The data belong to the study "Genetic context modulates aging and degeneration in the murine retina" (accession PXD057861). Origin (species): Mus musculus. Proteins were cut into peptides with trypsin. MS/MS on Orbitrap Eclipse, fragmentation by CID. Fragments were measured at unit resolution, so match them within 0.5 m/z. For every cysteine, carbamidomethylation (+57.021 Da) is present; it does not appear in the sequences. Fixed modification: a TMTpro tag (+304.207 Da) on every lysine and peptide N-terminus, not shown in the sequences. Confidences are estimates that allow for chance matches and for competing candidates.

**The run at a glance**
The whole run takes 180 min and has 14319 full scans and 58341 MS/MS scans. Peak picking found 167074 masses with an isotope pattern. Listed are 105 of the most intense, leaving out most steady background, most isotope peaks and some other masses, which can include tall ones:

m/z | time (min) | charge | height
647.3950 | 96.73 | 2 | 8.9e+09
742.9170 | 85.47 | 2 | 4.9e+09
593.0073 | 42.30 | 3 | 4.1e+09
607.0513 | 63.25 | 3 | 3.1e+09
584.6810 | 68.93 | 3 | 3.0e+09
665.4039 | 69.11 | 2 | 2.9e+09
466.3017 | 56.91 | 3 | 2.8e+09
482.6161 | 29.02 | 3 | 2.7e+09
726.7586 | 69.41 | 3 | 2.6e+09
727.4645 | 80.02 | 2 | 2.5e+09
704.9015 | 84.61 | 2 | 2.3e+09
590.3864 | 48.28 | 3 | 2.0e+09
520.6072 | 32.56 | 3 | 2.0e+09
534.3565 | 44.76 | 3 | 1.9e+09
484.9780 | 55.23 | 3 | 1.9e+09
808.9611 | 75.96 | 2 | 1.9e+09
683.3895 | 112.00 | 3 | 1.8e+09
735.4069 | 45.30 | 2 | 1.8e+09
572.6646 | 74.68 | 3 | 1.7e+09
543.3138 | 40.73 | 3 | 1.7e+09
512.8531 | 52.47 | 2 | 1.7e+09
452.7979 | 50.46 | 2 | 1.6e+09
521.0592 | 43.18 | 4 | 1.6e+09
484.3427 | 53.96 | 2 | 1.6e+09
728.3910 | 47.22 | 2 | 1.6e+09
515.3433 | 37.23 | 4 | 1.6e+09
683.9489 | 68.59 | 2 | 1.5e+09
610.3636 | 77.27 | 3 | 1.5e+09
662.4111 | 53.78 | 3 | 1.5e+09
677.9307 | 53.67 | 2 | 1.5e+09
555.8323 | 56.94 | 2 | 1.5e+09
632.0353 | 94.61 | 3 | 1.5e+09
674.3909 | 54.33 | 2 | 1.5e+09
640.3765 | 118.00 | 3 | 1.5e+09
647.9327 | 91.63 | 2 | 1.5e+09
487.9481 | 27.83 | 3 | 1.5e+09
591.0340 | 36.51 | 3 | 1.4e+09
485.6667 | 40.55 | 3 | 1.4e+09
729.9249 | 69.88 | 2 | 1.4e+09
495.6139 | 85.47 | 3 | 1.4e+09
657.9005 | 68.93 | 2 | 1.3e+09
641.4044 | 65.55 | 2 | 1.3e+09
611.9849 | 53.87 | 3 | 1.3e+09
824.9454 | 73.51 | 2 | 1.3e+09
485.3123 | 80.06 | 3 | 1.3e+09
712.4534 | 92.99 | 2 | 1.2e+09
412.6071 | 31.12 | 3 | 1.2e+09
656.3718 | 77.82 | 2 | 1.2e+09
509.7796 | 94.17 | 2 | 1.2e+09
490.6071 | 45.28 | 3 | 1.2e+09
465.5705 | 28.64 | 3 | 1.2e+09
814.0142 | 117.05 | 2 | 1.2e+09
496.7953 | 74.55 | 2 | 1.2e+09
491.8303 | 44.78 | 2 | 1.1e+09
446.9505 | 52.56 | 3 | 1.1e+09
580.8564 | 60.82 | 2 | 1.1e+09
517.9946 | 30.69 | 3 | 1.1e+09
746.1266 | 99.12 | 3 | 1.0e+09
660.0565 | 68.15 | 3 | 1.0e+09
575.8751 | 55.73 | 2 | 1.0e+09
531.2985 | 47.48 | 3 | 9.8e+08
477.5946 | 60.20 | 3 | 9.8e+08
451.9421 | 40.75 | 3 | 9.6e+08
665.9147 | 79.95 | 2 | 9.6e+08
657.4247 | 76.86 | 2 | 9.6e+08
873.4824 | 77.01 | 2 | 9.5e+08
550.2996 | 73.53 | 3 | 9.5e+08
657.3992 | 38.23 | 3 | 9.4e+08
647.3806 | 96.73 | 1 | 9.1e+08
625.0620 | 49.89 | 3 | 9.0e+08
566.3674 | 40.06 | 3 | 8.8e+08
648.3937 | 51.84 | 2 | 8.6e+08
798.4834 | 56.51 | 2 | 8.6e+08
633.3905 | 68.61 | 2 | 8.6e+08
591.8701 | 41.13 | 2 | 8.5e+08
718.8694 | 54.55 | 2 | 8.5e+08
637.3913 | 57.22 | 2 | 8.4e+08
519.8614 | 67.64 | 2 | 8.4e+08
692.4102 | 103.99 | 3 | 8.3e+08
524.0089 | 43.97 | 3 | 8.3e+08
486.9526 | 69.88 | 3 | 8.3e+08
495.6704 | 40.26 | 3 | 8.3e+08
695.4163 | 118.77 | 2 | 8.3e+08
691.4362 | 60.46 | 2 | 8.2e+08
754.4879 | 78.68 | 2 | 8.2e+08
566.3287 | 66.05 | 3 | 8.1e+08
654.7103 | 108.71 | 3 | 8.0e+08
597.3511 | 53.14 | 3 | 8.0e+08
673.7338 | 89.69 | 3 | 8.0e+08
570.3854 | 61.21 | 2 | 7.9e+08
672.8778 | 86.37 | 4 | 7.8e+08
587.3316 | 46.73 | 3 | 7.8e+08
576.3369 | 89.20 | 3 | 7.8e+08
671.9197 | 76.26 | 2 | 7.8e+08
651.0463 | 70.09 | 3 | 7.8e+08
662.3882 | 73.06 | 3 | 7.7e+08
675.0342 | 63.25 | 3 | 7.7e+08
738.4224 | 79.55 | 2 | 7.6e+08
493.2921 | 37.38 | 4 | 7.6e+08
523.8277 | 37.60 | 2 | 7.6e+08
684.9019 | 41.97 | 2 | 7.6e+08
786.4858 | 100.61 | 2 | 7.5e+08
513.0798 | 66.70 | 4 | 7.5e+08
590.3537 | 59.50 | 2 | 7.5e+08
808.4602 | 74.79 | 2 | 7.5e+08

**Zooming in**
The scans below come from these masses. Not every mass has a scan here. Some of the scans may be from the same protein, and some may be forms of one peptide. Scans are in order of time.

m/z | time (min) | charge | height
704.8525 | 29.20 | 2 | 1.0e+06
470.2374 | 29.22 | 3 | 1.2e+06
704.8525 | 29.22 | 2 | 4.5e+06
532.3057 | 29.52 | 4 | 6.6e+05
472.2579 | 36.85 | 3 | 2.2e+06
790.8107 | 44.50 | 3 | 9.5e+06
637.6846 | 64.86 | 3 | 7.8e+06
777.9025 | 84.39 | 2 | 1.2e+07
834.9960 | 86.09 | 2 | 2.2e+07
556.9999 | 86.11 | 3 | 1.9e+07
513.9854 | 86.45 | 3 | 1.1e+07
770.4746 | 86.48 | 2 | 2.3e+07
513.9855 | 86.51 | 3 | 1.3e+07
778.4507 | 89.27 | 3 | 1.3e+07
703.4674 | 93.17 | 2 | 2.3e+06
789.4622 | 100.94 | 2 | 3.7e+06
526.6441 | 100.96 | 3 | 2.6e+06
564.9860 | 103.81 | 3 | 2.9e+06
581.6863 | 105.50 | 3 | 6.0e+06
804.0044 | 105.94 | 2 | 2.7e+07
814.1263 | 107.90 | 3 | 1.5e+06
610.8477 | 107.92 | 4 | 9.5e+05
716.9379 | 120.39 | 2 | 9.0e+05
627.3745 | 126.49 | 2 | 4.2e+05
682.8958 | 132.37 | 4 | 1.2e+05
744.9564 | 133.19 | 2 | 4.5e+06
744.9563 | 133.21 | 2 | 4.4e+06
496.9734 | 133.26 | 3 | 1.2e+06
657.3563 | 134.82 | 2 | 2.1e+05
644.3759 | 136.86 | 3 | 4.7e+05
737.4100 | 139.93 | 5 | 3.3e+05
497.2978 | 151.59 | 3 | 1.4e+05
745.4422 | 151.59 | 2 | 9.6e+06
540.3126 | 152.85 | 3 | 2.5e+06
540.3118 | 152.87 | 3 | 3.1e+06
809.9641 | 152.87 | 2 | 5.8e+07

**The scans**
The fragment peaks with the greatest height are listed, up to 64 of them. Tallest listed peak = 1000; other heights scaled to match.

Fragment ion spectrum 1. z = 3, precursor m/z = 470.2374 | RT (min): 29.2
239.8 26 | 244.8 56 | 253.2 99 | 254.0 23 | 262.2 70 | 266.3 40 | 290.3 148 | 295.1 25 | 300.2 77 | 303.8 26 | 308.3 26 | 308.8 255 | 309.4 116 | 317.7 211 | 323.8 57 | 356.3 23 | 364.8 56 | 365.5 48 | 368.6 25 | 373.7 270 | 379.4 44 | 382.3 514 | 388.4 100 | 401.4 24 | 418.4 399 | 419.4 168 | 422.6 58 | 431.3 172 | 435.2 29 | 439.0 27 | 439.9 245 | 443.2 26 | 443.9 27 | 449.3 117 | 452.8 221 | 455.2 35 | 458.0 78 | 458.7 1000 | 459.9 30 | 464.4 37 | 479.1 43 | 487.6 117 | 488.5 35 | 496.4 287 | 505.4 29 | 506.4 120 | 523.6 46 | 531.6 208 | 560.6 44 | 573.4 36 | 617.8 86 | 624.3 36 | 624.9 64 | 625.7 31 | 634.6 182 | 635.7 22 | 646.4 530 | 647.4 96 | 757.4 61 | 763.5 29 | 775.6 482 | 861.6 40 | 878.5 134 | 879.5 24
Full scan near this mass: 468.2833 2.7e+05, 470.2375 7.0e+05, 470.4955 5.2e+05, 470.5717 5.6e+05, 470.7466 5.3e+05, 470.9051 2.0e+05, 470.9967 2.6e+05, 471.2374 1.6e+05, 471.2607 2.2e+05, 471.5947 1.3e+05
Rank 1: NSQEDLQDR
Match confidence: 0.99
Next best: none
Protein: Transcription elongation factor A protein-like 5 (Tceal5, Q8CCT4) (or a close relative)
Peak labels: y2 290.3 | y3 418.4 | y4 531.6 | y4++ 266.3 | y5 646.4 | y5++ 323.8 | y6 775.6 | y6++ 388.4 | b2 506.4 | b3 634.6 | b4 763.5 | b4++ 382.3 | b5 878.5 | b5++ 439.9 | b6-H2O++ or y8-NH3++ 487.6 | b3 iso1 635.7 | y5 iso1 647.4 | b5 iso1 879.5

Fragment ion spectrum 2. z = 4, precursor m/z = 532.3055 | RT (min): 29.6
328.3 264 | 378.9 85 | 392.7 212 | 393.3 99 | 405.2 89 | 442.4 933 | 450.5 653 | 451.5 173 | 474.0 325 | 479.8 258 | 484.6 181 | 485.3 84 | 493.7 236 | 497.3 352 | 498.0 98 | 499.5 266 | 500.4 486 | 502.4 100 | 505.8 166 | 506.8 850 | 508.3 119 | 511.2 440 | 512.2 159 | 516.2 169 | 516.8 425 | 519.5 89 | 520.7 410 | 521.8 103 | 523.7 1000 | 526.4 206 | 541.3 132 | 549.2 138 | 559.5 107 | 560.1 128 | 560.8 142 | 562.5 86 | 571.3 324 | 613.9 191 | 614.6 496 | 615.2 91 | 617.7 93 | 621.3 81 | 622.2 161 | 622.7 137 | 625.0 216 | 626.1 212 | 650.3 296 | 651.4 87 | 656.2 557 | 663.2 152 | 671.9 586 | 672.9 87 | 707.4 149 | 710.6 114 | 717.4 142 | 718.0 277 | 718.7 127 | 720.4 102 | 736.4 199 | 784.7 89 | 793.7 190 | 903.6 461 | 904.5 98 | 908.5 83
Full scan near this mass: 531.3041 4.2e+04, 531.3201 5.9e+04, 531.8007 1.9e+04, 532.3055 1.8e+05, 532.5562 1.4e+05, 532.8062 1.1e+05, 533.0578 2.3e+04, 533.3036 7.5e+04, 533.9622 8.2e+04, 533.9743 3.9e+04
Rank 1: HVNEDSQEKK
Match confidence: 0.99
Next best: none
Protein: DNA-directed RNA polymerase II subunit RPB1 (Polr2a, P08775)
Peak labels: y3++ 506.8 | y5++ 614.6 | y6++ 671.9 | y7++ 736.4 | y8++ 793.7 | b2 541.3 | b3++ 328.3 | b4++ 392.7 | b5++ 450.5 | b6++ 493.7 | b1 or y2++ 442.4

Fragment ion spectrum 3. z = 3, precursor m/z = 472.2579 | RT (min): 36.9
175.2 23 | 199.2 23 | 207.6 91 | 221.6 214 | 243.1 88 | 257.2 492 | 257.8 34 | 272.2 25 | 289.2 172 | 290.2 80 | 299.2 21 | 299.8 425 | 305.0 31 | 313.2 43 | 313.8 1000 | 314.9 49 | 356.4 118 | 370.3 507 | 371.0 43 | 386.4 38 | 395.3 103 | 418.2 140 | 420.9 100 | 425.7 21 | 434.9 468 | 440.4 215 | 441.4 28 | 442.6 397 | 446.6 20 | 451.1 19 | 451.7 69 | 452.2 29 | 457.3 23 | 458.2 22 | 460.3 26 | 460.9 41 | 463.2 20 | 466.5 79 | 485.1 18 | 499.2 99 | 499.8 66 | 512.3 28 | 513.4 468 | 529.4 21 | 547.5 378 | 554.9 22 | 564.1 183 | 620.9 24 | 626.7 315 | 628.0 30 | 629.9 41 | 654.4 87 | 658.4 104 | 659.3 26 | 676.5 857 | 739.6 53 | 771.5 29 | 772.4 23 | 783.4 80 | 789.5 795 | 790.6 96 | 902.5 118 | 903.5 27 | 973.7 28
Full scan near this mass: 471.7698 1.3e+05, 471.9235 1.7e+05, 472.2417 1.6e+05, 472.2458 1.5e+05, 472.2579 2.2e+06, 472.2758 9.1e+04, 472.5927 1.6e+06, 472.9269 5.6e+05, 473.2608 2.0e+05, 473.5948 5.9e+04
Rank 1: HALLEEENR
Match confidence: 0.99
Next best: none
Protein: Plexin-B2 (Plxnb2, B2RXS4)
Peak labels: y1 175.2 | y2 289.2 | y3 418.2 | y4 547.5 | y5 676.5 | y6 789.5 | y6++ 395.3 | y7 902.5 | y8 973.7 | b1 442.6 | b1++ 221.6 | b2 513.4 | b2++ 257.2 | b3 626.7 | b3++ 313.8 | b4 739.6 | b4++ 370.3 | b5++ 434.9 | b6++ 499.2 | b7++ 564.1 | b8++ 620.9 | y5-H2O 658.4 | y5-H2O iso1 659.3 | y6 iso1 790.6 | y7 iso1 903.5

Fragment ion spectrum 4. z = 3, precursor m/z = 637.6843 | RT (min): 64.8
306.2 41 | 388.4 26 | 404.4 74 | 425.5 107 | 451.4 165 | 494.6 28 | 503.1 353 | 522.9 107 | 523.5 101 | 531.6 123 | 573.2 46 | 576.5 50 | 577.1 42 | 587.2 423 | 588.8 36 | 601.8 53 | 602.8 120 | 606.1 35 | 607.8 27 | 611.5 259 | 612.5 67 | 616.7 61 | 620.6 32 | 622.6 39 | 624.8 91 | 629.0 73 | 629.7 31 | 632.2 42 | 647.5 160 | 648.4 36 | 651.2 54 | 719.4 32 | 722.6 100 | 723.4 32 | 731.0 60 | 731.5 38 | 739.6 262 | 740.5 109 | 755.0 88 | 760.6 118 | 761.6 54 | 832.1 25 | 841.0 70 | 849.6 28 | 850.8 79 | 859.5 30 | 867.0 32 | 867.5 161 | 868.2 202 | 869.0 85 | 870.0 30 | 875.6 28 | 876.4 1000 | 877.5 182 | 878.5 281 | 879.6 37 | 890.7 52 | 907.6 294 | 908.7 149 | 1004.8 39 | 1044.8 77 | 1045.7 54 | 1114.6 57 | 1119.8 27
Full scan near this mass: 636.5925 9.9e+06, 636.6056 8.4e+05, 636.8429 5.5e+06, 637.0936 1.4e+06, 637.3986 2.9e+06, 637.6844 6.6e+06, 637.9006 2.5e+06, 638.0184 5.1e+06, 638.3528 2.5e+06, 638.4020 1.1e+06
Rank 1: VAGDIFHQQCK
Match confidence: 0.99
Next best: none
Protein: Glucose-6-phosphate 1-dehydrogenase X (G6pdx, Q00612)
Peak labels: y1 451.4 | y2 611.5 | y3 739.6 | y4 867.5 | y5++ 503.1 | y6++ 576.5 | b1 404.4 | b4 647.5 | b5 760.6 | b6 907.6 | b7 1044.8 | b7++ 522.9 | b8++ 587.2 | b10++ 731.0 | y4-H2O 849.6 | y2 iso1 612.5 | b4 iso1 648.4 | y3 iso1 740.5 | b5 iso1 761.6 | b6 iso1 908.7 | b7 iso1 1045.7

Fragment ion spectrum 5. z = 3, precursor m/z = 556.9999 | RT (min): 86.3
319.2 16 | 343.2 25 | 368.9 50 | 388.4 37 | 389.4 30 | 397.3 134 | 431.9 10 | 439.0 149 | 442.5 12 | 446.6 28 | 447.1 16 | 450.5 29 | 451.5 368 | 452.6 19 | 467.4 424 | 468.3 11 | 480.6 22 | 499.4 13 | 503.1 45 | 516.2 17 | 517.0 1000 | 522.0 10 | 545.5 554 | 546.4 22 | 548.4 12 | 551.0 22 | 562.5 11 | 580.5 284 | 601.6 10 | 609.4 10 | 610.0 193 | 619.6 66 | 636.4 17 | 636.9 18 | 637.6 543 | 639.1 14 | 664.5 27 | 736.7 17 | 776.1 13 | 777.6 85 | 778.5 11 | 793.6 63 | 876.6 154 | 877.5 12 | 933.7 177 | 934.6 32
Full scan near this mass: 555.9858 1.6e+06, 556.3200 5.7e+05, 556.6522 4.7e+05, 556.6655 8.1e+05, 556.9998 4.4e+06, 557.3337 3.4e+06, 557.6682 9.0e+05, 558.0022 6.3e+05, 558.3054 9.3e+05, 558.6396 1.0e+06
Rank 1: EVMIVGVGEK
Match confidence: 0.99
Next best: none
Protein: ATP synthase F(1) complex subunit gamma, mitochondrial (Atp5f1c, Q91VR2)
Peak labels: y1 451.5 | y2 580.5 | y3 637.6 | y4++ 368.9 | y5 793.6 | y5++ 397.3 | b3 664.5 | b4 777.6 | b5 876.6 | b5++ 439.0 | b6 933.7 | b6++ 467.4 | b7++ 517.0 | b8++ 545.5 | y3-H2O 619.6 | y5-H2O++ 388.4 | y1 iso1 452.6 | b4 iso1 778.5 | b5 iso1 877.5 | b6 iso1 934.6

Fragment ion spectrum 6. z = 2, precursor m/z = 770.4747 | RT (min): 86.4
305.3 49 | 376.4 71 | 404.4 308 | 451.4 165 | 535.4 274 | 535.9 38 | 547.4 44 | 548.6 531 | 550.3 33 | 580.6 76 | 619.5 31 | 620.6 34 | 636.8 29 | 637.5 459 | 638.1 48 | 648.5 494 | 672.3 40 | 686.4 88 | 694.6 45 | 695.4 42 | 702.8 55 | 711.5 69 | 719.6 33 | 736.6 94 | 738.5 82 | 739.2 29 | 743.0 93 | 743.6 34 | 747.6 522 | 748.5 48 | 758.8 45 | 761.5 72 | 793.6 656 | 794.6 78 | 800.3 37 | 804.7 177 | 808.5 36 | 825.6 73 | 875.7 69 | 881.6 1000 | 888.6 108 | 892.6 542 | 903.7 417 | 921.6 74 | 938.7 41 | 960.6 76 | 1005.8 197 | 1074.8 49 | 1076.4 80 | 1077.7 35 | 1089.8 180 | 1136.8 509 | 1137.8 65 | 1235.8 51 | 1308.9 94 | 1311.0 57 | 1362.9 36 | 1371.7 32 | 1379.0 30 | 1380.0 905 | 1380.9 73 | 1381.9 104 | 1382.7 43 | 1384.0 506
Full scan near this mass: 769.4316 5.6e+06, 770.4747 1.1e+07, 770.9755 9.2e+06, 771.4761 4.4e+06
Against scan 5, the neutral mass is about 129.04 Da lighter. Recurring here: scan 5's y1, y3 and y5. Moved by the same mass: that scan's b3 to 535.4 (b2 here), b4 to 648.5 (b3 here), b5 to 747.6 (b4 here), b6 to 804.7 (b5 here).
Rank 1: VMIVGVGEK
Match confidence: 0.99
Next best: none
Protein: ATP synthase F(1) complex subunit gamma, mitochondrial (Atp5f1c, Q91VR2)
Peak labels: y1 451.4 | y3 637.5 | y4 736.6 | y5 793.6 | y6 892.6 | y7 1005.8 | y8 1136.8 | b1 404.4 | b2 535.4 | b3 648.5 | b4 747.6 | b5 804.7 | b6 903.7 | b7 960.6 | b8 1089.8 | y3-H2O 619.5 | a1 376.4 | precursor-H2O++ 761.5 | b4 iso1 748.5 | y5 iso1 794.6 | y8 iso1 1137.8

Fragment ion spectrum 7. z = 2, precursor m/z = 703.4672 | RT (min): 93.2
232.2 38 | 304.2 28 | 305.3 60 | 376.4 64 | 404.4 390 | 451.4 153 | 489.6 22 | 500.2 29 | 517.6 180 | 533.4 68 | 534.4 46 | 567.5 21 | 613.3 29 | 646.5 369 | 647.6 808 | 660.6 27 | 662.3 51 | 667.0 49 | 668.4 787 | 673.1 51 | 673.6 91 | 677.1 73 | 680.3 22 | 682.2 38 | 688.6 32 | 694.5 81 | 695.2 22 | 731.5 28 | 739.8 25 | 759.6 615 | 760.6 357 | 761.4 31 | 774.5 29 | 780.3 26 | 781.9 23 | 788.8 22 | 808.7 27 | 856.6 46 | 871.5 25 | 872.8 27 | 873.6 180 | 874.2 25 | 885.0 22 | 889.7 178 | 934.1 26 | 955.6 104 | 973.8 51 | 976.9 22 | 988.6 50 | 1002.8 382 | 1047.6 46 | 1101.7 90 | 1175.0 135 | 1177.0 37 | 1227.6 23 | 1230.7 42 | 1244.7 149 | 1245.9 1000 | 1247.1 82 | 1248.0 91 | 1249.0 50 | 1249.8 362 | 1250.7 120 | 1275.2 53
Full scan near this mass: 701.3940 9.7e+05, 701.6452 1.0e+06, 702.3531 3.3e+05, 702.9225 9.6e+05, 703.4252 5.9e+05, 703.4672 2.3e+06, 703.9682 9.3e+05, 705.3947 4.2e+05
Rank 1: VIELPVK
Match confidence: 0.95
Next best: none
Protein: 26S proteasome regulatory subunit 8 (Psmc5, P62196) (or a close relative)
Peak labels: y1 451.4 | y3 647.6 | y4 760.6 | y5 889.7 | y6 1002.8 | b1 404.4 | b2 517.6 | b3 646.5 | b4 759.6 | b5 856.6 | b6 955.6 | y2-NH3 533.4 | a1 376.4 | precursor-H2O++ 694.5

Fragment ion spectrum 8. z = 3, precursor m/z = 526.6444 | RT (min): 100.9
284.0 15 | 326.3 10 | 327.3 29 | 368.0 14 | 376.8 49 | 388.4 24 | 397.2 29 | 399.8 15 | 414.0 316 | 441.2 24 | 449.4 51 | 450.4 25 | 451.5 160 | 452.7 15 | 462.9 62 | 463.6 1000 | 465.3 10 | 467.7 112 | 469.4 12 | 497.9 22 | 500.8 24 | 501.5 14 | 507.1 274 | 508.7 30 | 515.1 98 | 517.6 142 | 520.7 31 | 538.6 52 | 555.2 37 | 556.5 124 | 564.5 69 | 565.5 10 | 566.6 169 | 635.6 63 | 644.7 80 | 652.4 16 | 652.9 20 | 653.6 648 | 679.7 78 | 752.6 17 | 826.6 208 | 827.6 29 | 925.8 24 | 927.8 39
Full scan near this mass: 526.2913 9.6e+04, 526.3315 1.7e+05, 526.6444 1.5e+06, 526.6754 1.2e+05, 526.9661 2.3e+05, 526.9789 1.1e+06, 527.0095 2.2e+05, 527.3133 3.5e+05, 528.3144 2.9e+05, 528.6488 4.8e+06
Rank 1: FINFVSDK
Match confidence: 0.99
Next best: none
Protein: Thioredoxin-related transmembrane protein 1 (Tmx1, Q8VBT0)
Peak labels: y1 451.5 | y2 566.6 | y3 653.6 | y4 752.6 | y4++ 376.8 | b3 679.7 | b4 826.6 | b4++ 414.0 | b5 925.8 | b5++ 463.6 | b6++ 507.1 | y3-H2O 635.6 | y1 iso1 452.7 | b4 iso1 827.6

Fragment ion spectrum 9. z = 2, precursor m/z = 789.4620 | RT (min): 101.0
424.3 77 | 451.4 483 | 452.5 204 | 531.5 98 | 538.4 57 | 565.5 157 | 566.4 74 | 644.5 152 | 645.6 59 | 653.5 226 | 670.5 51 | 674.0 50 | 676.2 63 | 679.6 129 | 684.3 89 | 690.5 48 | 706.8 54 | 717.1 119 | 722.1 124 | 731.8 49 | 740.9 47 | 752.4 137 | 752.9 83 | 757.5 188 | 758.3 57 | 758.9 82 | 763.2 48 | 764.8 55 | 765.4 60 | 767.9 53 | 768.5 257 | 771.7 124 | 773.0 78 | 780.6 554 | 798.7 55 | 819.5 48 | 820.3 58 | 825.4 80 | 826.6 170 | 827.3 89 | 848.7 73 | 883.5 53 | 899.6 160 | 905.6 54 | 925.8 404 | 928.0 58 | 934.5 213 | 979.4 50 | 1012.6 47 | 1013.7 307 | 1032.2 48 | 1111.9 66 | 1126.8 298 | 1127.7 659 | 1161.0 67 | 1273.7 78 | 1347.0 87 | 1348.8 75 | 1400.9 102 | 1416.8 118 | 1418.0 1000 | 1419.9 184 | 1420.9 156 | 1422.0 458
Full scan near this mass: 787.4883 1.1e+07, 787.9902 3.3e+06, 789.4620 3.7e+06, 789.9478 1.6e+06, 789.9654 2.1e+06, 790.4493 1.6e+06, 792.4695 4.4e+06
The same neutral mass as scan 8, at another charge and at about the same time. The peaks in common include that scan's b3, b4, b5, y1 and y3.
Rank 1: FINFVSDK
Match confidence: 0.99
Next best: none
Protein: Thioredoxin-related transmembrane protein 1 (Tmx1, Q8VBT0)
Peak labels: y1 451.4 | y3 653.5 | y5 899.6 | y6 1013.7 | y7 1126.8 | b2 565.5 | b3 679.6 | b4 826.6 | b5 925.8 | b6 1012.6 | b7 1127.7 | a1 424.3 | a4 798.7 | precursor-H2O++ 780.6

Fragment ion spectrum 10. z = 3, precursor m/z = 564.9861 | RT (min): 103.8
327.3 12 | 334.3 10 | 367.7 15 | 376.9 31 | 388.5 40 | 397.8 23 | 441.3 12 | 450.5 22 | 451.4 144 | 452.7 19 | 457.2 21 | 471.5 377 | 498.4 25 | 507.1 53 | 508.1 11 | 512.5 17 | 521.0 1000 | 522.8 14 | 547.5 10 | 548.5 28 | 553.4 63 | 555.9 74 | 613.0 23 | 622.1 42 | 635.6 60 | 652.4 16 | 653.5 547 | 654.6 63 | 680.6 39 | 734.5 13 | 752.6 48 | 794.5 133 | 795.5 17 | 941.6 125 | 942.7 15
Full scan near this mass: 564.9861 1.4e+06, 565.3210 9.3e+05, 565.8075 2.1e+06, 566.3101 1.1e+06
Relative to scan 8, this peptide measures about 115.03 Da heavier. The peaks in common include scan 8's y1, y3, y4 and y4++. Shifted by that mass, divided by the ion's charge: that scan's b3 to 794.5 (b4 here), b4 to 941.6 (b5 here), b4++ to 471.5 (b5++ here), b5++ to 521.0 (b6++ here).
Rank 1: DFINFVSDK
Match confidence: 0.99
Next best: none
Protein: Thioredoxin-related transmembrane protein 1 (Tmx1, Q8VBT0)
Peak labels: y1 451.4 | y3 653.5 | y4 752.6 | y4++ 376.9 | y5++ 450.5 | b3 680.6 | b4 794.5 | b4++ 397.8 | b5 941.6 | b5++ 471.5 | b6++ 521.0 | b8++ 622.1 | y2-H2O 548.5 | y6-H2O++ 498.4 | b8-H2O++ 613.0 | y3 iso1 654.6 | b4 iso1 795.5 | b5 iso1 942.7

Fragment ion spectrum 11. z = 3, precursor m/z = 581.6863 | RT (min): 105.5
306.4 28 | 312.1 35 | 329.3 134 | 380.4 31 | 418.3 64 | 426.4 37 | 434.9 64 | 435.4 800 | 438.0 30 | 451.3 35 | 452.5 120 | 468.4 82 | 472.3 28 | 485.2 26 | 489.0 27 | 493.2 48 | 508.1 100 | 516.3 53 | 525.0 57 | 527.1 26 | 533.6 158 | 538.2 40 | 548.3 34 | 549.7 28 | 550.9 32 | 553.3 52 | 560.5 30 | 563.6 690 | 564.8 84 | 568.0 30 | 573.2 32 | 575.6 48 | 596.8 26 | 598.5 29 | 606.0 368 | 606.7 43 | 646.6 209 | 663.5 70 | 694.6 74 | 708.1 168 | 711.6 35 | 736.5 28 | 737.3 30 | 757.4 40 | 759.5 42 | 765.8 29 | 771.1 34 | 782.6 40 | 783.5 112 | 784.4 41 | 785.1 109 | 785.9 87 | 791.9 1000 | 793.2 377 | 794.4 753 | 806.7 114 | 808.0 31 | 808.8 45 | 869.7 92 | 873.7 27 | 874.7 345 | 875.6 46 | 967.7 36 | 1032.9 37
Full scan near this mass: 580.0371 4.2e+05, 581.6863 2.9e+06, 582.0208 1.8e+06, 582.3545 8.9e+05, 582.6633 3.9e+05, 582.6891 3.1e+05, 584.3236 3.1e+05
Rank 1: IDILDSALLRPGR
Match confidence: 0.99
Next best: none
Protein: 26S proteasome regulatory subunit 8 (Psmc5, P62196)
Peak labels: y3 329.3 | y5 598.5 | y6 711.6 | y7 782.6 | y8 869.7 | y8++ 435.4 | y10++ 549.7 | y11++ 606.0 | y12++ 663.5 | b1 418.3 | b2 533.6 | b3 646.6 | b5 874.7 | b10++ 708.1 | b12++ 785.1 | y4-NH3 468.4 | b7-H2O++ 508.1 | b5 iso1 875.6

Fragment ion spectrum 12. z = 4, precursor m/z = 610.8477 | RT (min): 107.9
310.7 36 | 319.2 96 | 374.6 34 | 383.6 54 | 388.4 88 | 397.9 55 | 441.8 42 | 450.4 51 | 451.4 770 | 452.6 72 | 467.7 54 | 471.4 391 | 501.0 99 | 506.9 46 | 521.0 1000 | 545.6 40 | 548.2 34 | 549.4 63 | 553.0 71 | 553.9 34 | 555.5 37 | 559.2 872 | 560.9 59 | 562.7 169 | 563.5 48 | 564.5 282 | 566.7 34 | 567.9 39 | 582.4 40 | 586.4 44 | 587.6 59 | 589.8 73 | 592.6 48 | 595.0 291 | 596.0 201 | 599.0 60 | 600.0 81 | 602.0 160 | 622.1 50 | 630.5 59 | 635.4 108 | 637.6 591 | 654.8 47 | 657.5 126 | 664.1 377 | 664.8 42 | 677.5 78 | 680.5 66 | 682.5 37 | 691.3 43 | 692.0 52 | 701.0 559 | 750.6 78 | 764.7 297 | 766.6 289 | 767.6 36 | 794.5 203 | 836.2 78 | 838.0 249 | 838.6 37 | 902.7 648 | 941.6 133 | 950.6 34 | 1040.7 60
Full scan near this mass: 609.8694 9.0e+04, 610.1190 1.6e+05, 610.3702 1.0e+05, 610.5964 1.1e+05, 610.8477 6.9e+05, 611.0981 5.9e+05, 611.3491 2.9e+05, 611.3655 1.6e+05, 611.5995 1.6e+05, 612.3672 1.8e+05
Against scan 10, the neutral mass is about 747.43 Da heavier. The peaks in common include that scan's b3, b4, b5, b5++, b6++ and y1. Moved by the same mass, divided by the ion's charge: scan 10's y4++ to 750.6 (y7++ here).
Rank 1: DFINFVSDKEWK
Match confidence: 0.99
Next best: none
Protein: Thioredoxin-related transmembrane protein 1 (Tmx1, Q8VBT0)
Peak labels: y1 451.4 | y2 637.6 | y3 766.6 | y4++ 600.0 | y5++ 657.5 | y6++ 701.0 | y7++ 750.6 | y7+++ 501.0 | b3 680.5 | b4 794.5 | b5 941.6 | b5++ 471.4 | b6 1040.7 | b6++ 521.0 | b7++ 564.5 | b9++ 838.0 | b10++ 902.7 | b2-H2O 549.4 | y1 iso1 452.6 | y3 iso1 767.6

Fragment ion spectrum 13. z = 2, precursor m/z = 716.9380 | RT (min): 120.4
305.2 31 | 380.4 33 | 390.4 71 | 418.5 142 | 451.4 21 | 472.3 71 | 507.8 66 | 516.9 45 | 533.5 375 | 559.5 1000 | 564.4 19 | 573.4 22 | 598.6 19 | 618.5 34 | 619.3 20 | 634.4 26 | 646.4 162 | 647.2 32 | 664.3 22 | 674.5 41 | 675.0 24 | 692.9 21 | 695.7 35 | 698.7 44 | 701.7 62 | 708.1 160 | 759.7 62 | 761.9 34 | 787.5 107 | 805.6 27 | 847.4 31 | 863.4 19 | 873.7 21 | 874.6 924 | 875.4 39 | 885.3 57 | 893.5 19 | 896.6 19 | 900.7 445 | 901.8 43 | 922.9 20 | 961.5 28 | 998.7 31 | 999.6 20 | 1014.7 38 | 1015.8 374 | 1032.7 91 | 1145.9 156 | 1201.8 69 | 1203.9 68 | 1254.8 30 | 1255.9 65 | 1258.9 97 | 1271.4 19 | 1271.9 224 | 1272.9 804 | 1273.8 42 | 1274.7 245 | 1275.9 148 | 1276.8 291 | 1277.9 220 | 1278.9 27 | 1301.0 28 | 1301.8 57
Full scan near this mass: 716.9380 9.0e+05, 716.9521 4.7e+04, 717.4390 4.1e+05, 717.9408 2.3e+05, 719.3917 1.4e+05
Compared with scan 11, this peptide measures about 310.18 Da lighter. Shared peaks include that scan's b1, b2, b3 and b5. Moved by the same mass: that scan's y7 to 472.3 (y4 here), y8 to 559.5 (y5 here).
Rank 1: IDILDSALLR
Match confidence: 0.99
Next best: none
Protein: 26S proteasome regulatory subunit 8 (Psmc5, P62196)
Peak labels: y4 472.3 | y5 559.5 | y6 674.5 | y7 787.5 | y8 900.7 | y9 1015.8 | b1 418.5 | b2 533.5 | b3 646.4 | b4 759.7 | b5 874.6 | b6 961.5 | b7 1032.7 | b8 1145.9 | b9 1258.9 | y9-NH3 998.7 | b7-H2O 1014.7 | a1 390.4 | a3 618.5 | precursor-H2O++ 708.1 | b5 iso1 875.4 | y8 iso1 901.8 | y9-NH3 iso1 999.6

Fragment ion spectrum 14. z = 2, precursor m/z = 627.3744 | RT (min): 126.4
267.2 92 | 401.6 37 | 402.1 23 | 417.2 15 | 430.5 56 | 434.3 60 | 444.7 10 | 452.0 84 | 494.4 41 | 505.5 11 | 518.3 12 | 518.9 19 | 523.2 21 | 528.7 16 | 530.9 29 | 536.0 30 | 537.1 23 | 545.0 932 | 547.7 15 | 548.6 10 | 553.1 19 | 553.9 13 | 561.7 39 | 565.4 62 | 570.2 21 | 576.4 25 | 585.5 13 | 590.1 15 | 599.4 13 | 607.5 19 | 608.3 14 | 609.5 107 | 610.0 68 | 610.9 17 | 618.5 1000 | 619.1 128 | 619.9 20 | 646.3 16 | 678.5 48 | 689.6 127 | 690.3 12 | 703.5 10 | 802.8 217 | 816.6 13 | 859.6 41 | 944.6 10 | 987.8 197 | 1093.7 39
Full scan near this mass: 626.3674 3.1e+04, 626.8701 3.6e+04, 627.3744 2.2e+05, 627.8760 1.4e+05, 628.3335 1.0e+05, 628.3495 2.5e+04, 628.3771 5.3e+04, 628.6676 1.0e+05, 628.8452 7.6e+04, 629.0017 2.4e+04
Rank 1: SLALLGQTF
Match confidence: 0.99
Next best: none
Protein: SURP and G-patch domain-containing protein 2 (Sugp2, Q8CH09)
Peak labels: y2 267.2 | y5 565.4 | y6 678.5 | b3 576.4 | b4 689.6 | b5 802.8 | b6 859.6 | b7 987.8 | y4-H2O 434.3 | precursor-H2O++ 618.5 | precursor-NH3++ 619.1

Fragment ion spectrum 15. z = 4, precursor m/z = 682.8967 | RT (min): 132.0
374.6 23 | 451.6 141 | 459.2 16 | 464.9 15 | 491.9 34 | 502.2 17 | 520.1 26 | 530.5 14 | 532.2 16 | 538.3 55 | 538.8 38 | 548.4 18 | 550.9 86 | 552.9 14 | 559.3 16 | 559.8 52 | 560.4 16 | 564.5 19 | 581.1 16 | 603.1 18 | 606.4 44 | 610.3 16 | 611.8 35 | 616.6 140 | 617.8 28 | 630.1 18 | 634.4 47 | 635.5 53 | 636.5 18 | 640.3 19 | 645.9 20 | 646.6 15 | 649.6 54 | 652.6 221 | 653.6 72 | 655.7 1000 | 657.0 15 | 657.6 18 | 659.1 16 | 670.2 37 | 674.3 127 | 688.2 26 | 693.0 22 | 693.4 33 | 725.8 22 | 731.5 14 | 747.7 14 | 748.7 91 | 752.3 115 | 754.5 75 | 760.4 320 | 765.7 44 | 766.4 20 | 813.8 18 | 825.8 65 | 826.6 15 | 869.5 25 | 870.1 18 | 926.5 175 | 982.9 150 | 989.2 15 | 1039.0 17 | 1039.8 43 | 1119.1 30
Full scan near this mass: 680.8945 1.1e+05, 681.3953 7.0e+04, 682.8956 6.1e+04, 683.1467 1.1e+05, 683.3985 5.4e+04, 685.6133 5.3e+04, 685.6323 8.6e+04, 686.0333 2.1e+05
Rank 1: RPIVEQALYQFSNLLNSK
Match confidence: 0.99
Next best: none
Protein: Plexin-B2 (Plxnb2, B2RXS4)
Peak labels: y1 451.6 | y3 652.6 | y4 765.7 | b9++ 688.2 | b10++ 752.3 | b11++ 825.8 | b13++ 926.5 | b14++ 982.9 | y3-NH3 635.5 | y4-NH3 748.7 | y3-NH3 iso1 636.5

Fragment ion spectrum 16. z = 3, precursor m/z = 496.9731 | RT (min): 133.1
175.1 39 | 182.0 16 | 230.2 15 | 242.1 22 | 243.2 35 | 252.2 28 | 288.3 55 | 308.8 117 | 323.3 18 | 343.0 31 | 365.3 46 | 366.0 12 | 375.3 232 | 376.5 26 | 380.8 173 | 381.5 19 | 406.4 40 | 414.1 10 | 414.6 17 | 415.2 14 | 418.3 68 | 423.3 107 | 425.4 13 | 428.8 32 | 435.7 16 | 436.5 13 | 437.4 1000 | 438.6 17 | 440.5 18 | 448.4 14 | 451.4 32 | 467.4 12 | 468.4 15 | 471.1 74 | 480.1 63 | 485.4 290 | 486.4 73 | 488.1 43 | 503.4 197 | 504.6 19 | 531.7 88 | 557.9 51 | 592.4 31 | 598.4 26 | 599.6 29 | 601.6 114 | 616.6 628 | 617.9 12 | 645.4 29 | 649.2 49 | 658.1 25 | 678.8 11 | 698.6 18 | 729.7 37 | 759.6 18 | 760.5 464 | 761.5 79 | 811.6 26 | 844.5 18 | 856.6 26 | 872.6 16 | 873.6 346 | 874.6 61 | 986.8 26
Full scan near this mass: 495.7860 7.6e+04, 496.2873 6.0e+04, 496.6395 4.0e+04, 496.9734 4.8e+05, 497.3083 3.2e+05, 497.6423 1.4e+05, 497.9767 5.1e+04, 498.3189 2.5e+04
Rank 1: IINDLLQSLR
Match confidence: 0.99
Next best: none
Protein: Far upstream element-binding protein 2 (Khsrp, Q3U0V1)
Peak labels: y1 175.1 | y2 288.3 | y3 375.3 | y4++ 252.2 | y5 616.6 | y5++ 308.8 | y6++ 365.3 | y7 844.5 | b1 418.3 | b3 645.4 | b4 760.5 | b4++ 380.8 | b5 873.6 | b5++ 437.4 | b6 986.8 | b7++ 557.9 | b8++ 601.6 | b9++ 658.1 | y5-H2O 598.4 | b5-NH3 856.6 | b8-H2O++ 592.4 | y4 or a2 503.4 | y3 iso1 376.5 | b4 iso1 761.5 | b5 iso1 874.6

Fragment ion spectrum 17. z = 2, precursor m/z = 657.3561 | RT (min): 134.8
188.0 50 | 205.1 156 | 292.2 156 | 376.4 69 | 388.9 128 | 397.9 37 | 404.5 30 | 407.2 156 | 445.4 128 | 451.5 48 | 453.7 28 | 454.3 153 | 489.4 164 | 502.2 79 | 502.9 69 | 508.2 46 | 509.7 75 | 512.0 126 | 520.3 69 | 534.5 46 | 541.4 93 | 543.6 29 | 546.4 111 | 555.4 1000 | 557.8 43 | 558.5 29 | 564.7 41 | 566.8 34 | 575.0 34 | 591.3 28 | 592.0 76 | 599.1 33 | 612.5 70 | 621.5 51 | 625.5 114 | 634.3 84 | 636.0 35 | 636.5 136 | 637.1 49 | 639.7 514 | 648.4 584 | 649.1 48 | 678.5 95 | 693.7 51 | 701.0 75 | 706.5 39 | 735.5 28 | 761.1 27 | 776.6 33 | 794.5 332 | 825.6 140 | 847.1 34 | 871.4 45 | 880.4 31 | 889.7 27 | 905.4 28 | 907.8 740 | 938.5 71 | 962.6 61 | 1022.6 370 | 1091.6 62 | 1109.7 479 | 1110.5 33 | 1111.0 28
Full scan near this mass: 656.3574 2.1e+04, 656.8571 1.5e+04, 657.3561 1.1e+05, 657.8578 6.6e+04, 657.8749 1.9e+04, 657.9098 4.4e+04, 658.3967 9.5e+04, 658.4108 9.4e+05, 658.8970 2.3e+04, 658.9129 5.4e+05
Rank 1: ALFGTIDSW
Match confidence: 0.99
Next best: none
Protein: Glycerol kinase (Gk, Q64516)
Peak labels: y1 205.1 | y2 292.2 | y3 407.2 | y4 520.3 | y6 678.5 | y7 825.6 | y8 938.5 | b1 376.4 | b2 489.4 | b3 636.5 | b5 794.5 | b6 907.8 | b7 1022.6 | b8 1109.7 | y4-H2O 502.2 | b5-H2O 776.6 | b6-H2O 889.7 | b8-H2O 1091.6 | precursor-H2O++ 648.4

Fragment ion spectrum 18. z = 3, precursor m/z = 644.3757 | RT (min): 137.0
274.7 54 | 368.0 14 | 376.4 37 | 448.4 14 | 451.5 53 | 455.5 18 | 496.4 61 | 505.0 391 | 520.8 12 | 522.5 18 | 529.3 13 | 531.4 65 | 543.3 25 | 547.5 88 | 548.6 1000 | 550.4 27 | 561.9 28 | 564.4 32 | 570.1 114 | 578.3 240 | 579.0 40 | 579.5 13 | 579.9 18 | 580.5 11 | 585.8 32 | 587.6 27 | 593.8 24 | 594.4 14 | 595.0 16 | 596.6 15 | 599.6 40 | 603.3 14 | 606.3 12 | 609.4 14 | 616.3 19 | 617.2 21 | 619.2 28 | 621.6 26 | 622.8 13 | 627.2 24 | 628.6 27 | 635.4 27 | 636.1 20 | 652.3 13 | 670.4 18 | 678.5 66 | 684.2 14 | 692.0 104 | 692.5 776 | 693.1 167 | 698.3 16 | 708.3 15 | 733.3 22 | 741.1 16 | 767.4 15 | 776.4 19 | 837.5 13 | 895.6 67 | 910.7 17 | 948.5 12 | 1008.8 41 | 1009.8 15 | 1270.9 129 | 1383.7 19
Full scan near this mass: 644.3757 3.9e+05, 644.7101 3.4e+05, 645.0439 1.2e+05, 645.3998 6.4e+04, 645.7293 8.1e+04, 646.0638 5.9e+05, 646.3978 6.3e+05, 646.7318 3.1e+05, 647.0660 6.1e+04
Rank 1: SIFDQLFDIPK
Match confidence: 0.99
Next best: none
Protein: Splicing factor 3A subunit 3 (Sf3a3, Q9D554)
Peak labels: y1 451.5 | y2 548.6 | b5 895.6 | b6 1008.8 | b6++ 505.0 | b7++ 578.3 | b8 1270.9 | b9++ 692.5 | y2-NH3 531.4 | b8-H2O++ 627.2 | b6 iso1 1009.8

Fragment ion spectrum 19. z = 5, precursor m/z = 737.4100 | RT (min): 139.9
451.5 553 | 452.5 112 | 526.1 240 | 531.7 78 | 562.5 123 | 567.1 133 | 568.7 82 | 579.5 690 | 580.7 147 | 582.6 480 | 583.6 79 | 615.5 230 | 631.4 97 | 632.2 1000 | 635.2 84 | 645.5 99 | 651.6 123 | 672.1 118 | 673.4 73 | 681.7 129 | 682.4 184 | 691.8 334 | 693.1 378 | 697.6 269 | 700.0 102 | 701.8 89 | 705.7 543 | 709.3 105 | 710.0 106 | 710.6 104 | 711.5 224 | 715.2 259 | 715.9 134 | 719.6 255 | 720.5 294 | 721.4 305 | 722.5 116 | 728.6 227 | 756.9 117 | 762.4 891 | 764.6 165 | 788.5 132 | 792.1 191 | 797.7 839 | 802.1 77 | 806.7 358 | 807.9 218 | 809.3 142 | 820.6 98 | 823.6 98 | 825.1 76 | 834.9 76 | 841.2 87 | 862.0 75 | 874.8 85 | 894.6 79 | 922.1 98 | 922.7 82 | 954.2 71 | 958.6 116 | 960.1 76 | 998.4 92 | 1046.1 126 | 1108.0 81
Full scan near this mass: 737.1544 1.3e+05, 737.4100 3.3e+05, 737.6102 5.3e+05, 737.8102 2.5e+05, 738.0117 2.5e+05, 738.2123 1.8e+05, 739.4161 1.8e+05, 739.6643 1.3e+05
Rank 1: TAELSPFIVFIAPTDQGTQTEALQQLQK
Match confidence: 0.90
Next best: none
Protein: 55 kDa erythrocyte membrane protein (Mpp1, P70290)
Peak labels: y1 451.5 | y2 579.5 | y4 820.6 | y6++ 531.7 | y7++ 567.1 | y12++ 825.1 | b4 719.6 | b5 806.7 | b10++ 705.7 | b15++ 954.2 | y2-NH3 562.5 | y1 iso1 452.5 | y2 iso1 580.7

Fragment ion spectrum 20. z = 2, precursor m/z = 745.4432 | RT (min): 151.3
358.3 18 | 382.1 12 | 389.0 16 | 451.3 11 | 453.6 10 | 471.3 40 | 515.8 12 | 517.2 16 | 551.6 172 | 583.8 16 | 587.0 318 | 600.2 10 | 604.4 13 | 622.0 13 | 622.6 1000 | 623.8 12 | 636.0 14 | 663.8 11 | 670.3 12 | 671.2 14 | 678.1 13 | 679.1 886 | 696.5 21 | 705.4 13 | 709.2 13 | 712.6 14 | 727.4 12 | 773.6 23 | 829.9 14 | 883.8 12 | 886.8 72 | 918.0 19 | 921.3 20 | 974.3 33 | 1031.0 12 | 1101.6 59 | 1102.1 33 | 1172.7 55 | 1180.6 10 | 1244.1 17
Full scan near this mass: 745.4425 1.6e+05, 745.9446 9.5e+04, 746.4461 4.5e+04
Rank 1: LIEIISGAAALD
Match confidence: 0.90
Next best: none
Protein: ATP synthase F(1) complex subunit gamma, mitochondrial (Atp5f1c, Q91VR2)
Peak labels: b4 773.6 | b5 886.8 | b8 1101.6 | b8++ 551.6 | b9 1172.7

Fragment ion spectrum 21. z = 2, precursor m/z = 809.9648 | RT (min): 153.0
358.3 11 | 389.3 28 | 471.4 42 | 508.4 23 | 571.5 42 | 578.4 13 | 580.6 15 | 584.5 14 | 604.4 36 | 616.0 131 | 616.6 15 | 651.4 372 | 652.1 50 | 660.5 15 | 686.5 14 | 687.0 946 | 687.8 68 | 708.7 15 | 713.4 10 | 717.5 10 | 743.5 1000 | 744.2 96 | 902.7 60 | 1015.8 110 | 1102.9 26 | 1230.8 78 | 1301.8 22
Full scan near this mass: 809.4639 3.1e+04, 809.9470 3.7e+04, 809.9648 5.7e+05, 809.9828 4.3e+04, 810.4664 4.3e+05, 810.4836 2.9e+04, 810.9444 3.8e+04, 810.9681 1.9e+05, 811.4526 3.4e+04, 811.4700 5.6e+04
Compared with scan 20, this peptide measures about 129.04 Da heavier. Moved by the same mass: scan 20's b4 to 902.7 (b5 here), b5 to 1015.8 (b6 here), b8 to 1230.8 (b9 here), b9 to 1301.8 (b10 here).
Rank 1: ELIEIISGAAALD
Match confidence: 0.90
Next best: none
Protein: ATP synthase F(1) complex subunit gamma, mitochondrial (Atp5f1c, Q91VR2)
Peak labels: y4 389.3 | y7 604.4 | y8 717.5 | b5 902.7 | b6 1015.8 | b7 1102.9 | b9 1230.8 | b10 1301.8

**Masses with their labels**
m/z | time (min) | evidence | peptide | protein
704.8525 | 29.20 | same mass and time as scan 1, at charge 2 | NSQEDLQDR | Tceal5 (or a close relative)
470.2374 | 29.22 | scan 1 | NSQEDLQDR | Tceal5 (or a close relative)
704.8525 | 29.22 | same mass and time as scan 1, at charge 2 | NSQEDLQDR | Tceal5 (or a close relative)
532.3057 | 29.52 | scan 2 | HVNEDSQEKK | Polr2a
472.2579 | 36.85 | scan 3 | HALLEEENR | Plxnb2
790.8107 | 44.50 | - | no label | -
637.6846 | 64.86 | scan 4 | VAGDIFHQQCK | G6pdx
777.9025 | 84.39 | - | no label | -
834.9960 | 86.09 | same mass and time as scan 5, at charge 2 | EVMIVGVGEK | Atp5f1c
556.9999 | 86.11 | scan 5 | EVMIVGVGEK | Atp5f1c
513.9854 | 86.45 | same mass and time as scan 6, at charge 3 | VMIVGVGEK | Atp5f1c
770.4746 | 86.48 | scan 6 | VMIVGVGEK | Atp5f1c
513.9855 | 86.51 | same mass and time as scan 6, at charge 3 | VMIVGVGEK | Atp5f1c
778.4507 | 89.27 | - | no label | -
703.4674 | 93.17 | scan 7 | VIELPVK | Psmc5 (or a close relative)
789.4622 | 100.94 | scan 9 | FINFVSDK | Tmx1
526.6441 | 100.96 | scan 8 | FINFVSDK | Tmx1
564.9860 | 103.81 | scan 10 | DFINFVSDK | Tmx1
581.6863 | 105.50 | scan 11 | IDILDSALLRPGR | Psmc5
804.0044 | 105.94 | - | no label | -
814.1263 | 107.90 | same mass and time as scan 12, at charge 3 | DFINFVSDKEWK | Tmx1
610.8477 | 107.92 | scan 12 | DFINFVSDKEWK | Tmx1
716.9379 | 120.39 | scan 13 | IDILDSALLR | Psmc5
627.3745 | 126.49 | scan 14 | SLALLGQTF | Sugp2
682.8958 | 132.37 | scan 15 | RPIVEQALYQFSNLLNSK | Plxnb2
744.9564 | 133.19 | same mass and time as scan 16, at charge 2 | IINDLLQSLR | Khsrp
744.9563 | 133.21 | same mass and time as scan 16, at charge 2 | IINDLLQSLR | Khsrp
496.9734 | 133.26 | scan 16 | IINDLLQSLR | Khsrp
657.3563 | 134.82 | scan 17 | ALFGTIDSW | Gk
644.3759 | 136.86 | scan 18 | SIFDQLFDIPK | Sf3a3
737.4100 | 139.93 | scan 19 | TAELSPFIVFIAPTDQGTQTEALQQLQK | Mpp1
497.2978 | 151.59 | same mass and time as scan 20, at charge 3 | LIEIISGAAALD | Atp5f1c
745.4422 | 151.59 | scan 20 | LIEIISGAAALD | Atp5f1c
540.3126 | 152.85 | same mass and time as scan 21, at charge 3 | ELIEIISGAAALD | Atp5f1c
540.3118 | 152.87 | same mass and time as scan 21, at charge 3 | ELIEIISGAAALD | Atp5f1c
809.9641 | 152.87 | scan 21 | ELIEIISGAAALD | Atp5f1c

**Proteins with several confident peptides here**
- Scans 3 and 15: 2 peptides of Plexin-B2 (Plxnb2, B2RXS4). These scans cover residues 1313-1330 and 1583-1591 of its 1842 residues.
- Scans 5, 6, 20 and 21: 4 peptides of ATP synthase F(1) complex subunit gamma, mitochondrial (Atp5f1c, Q91VR2). These scans cover residues 127-136 and 286-298 of its 298 residues.
- Scans 7, 11 and 13: 3 peptides of 26S proteasome regulatory subunit 8 (Psmc5, P62196). These scans cover residues 164-170 and 298-310 of its 406 residues. 1 of the peptides could also come from a close relative.
- Scans 8, 9, 10 and 12: 3 peptides of Thioredoxin-related transmembrane protein 1 (Tmx1, Q8VBT0). These scans cover residues 122-133 of its 278 residues.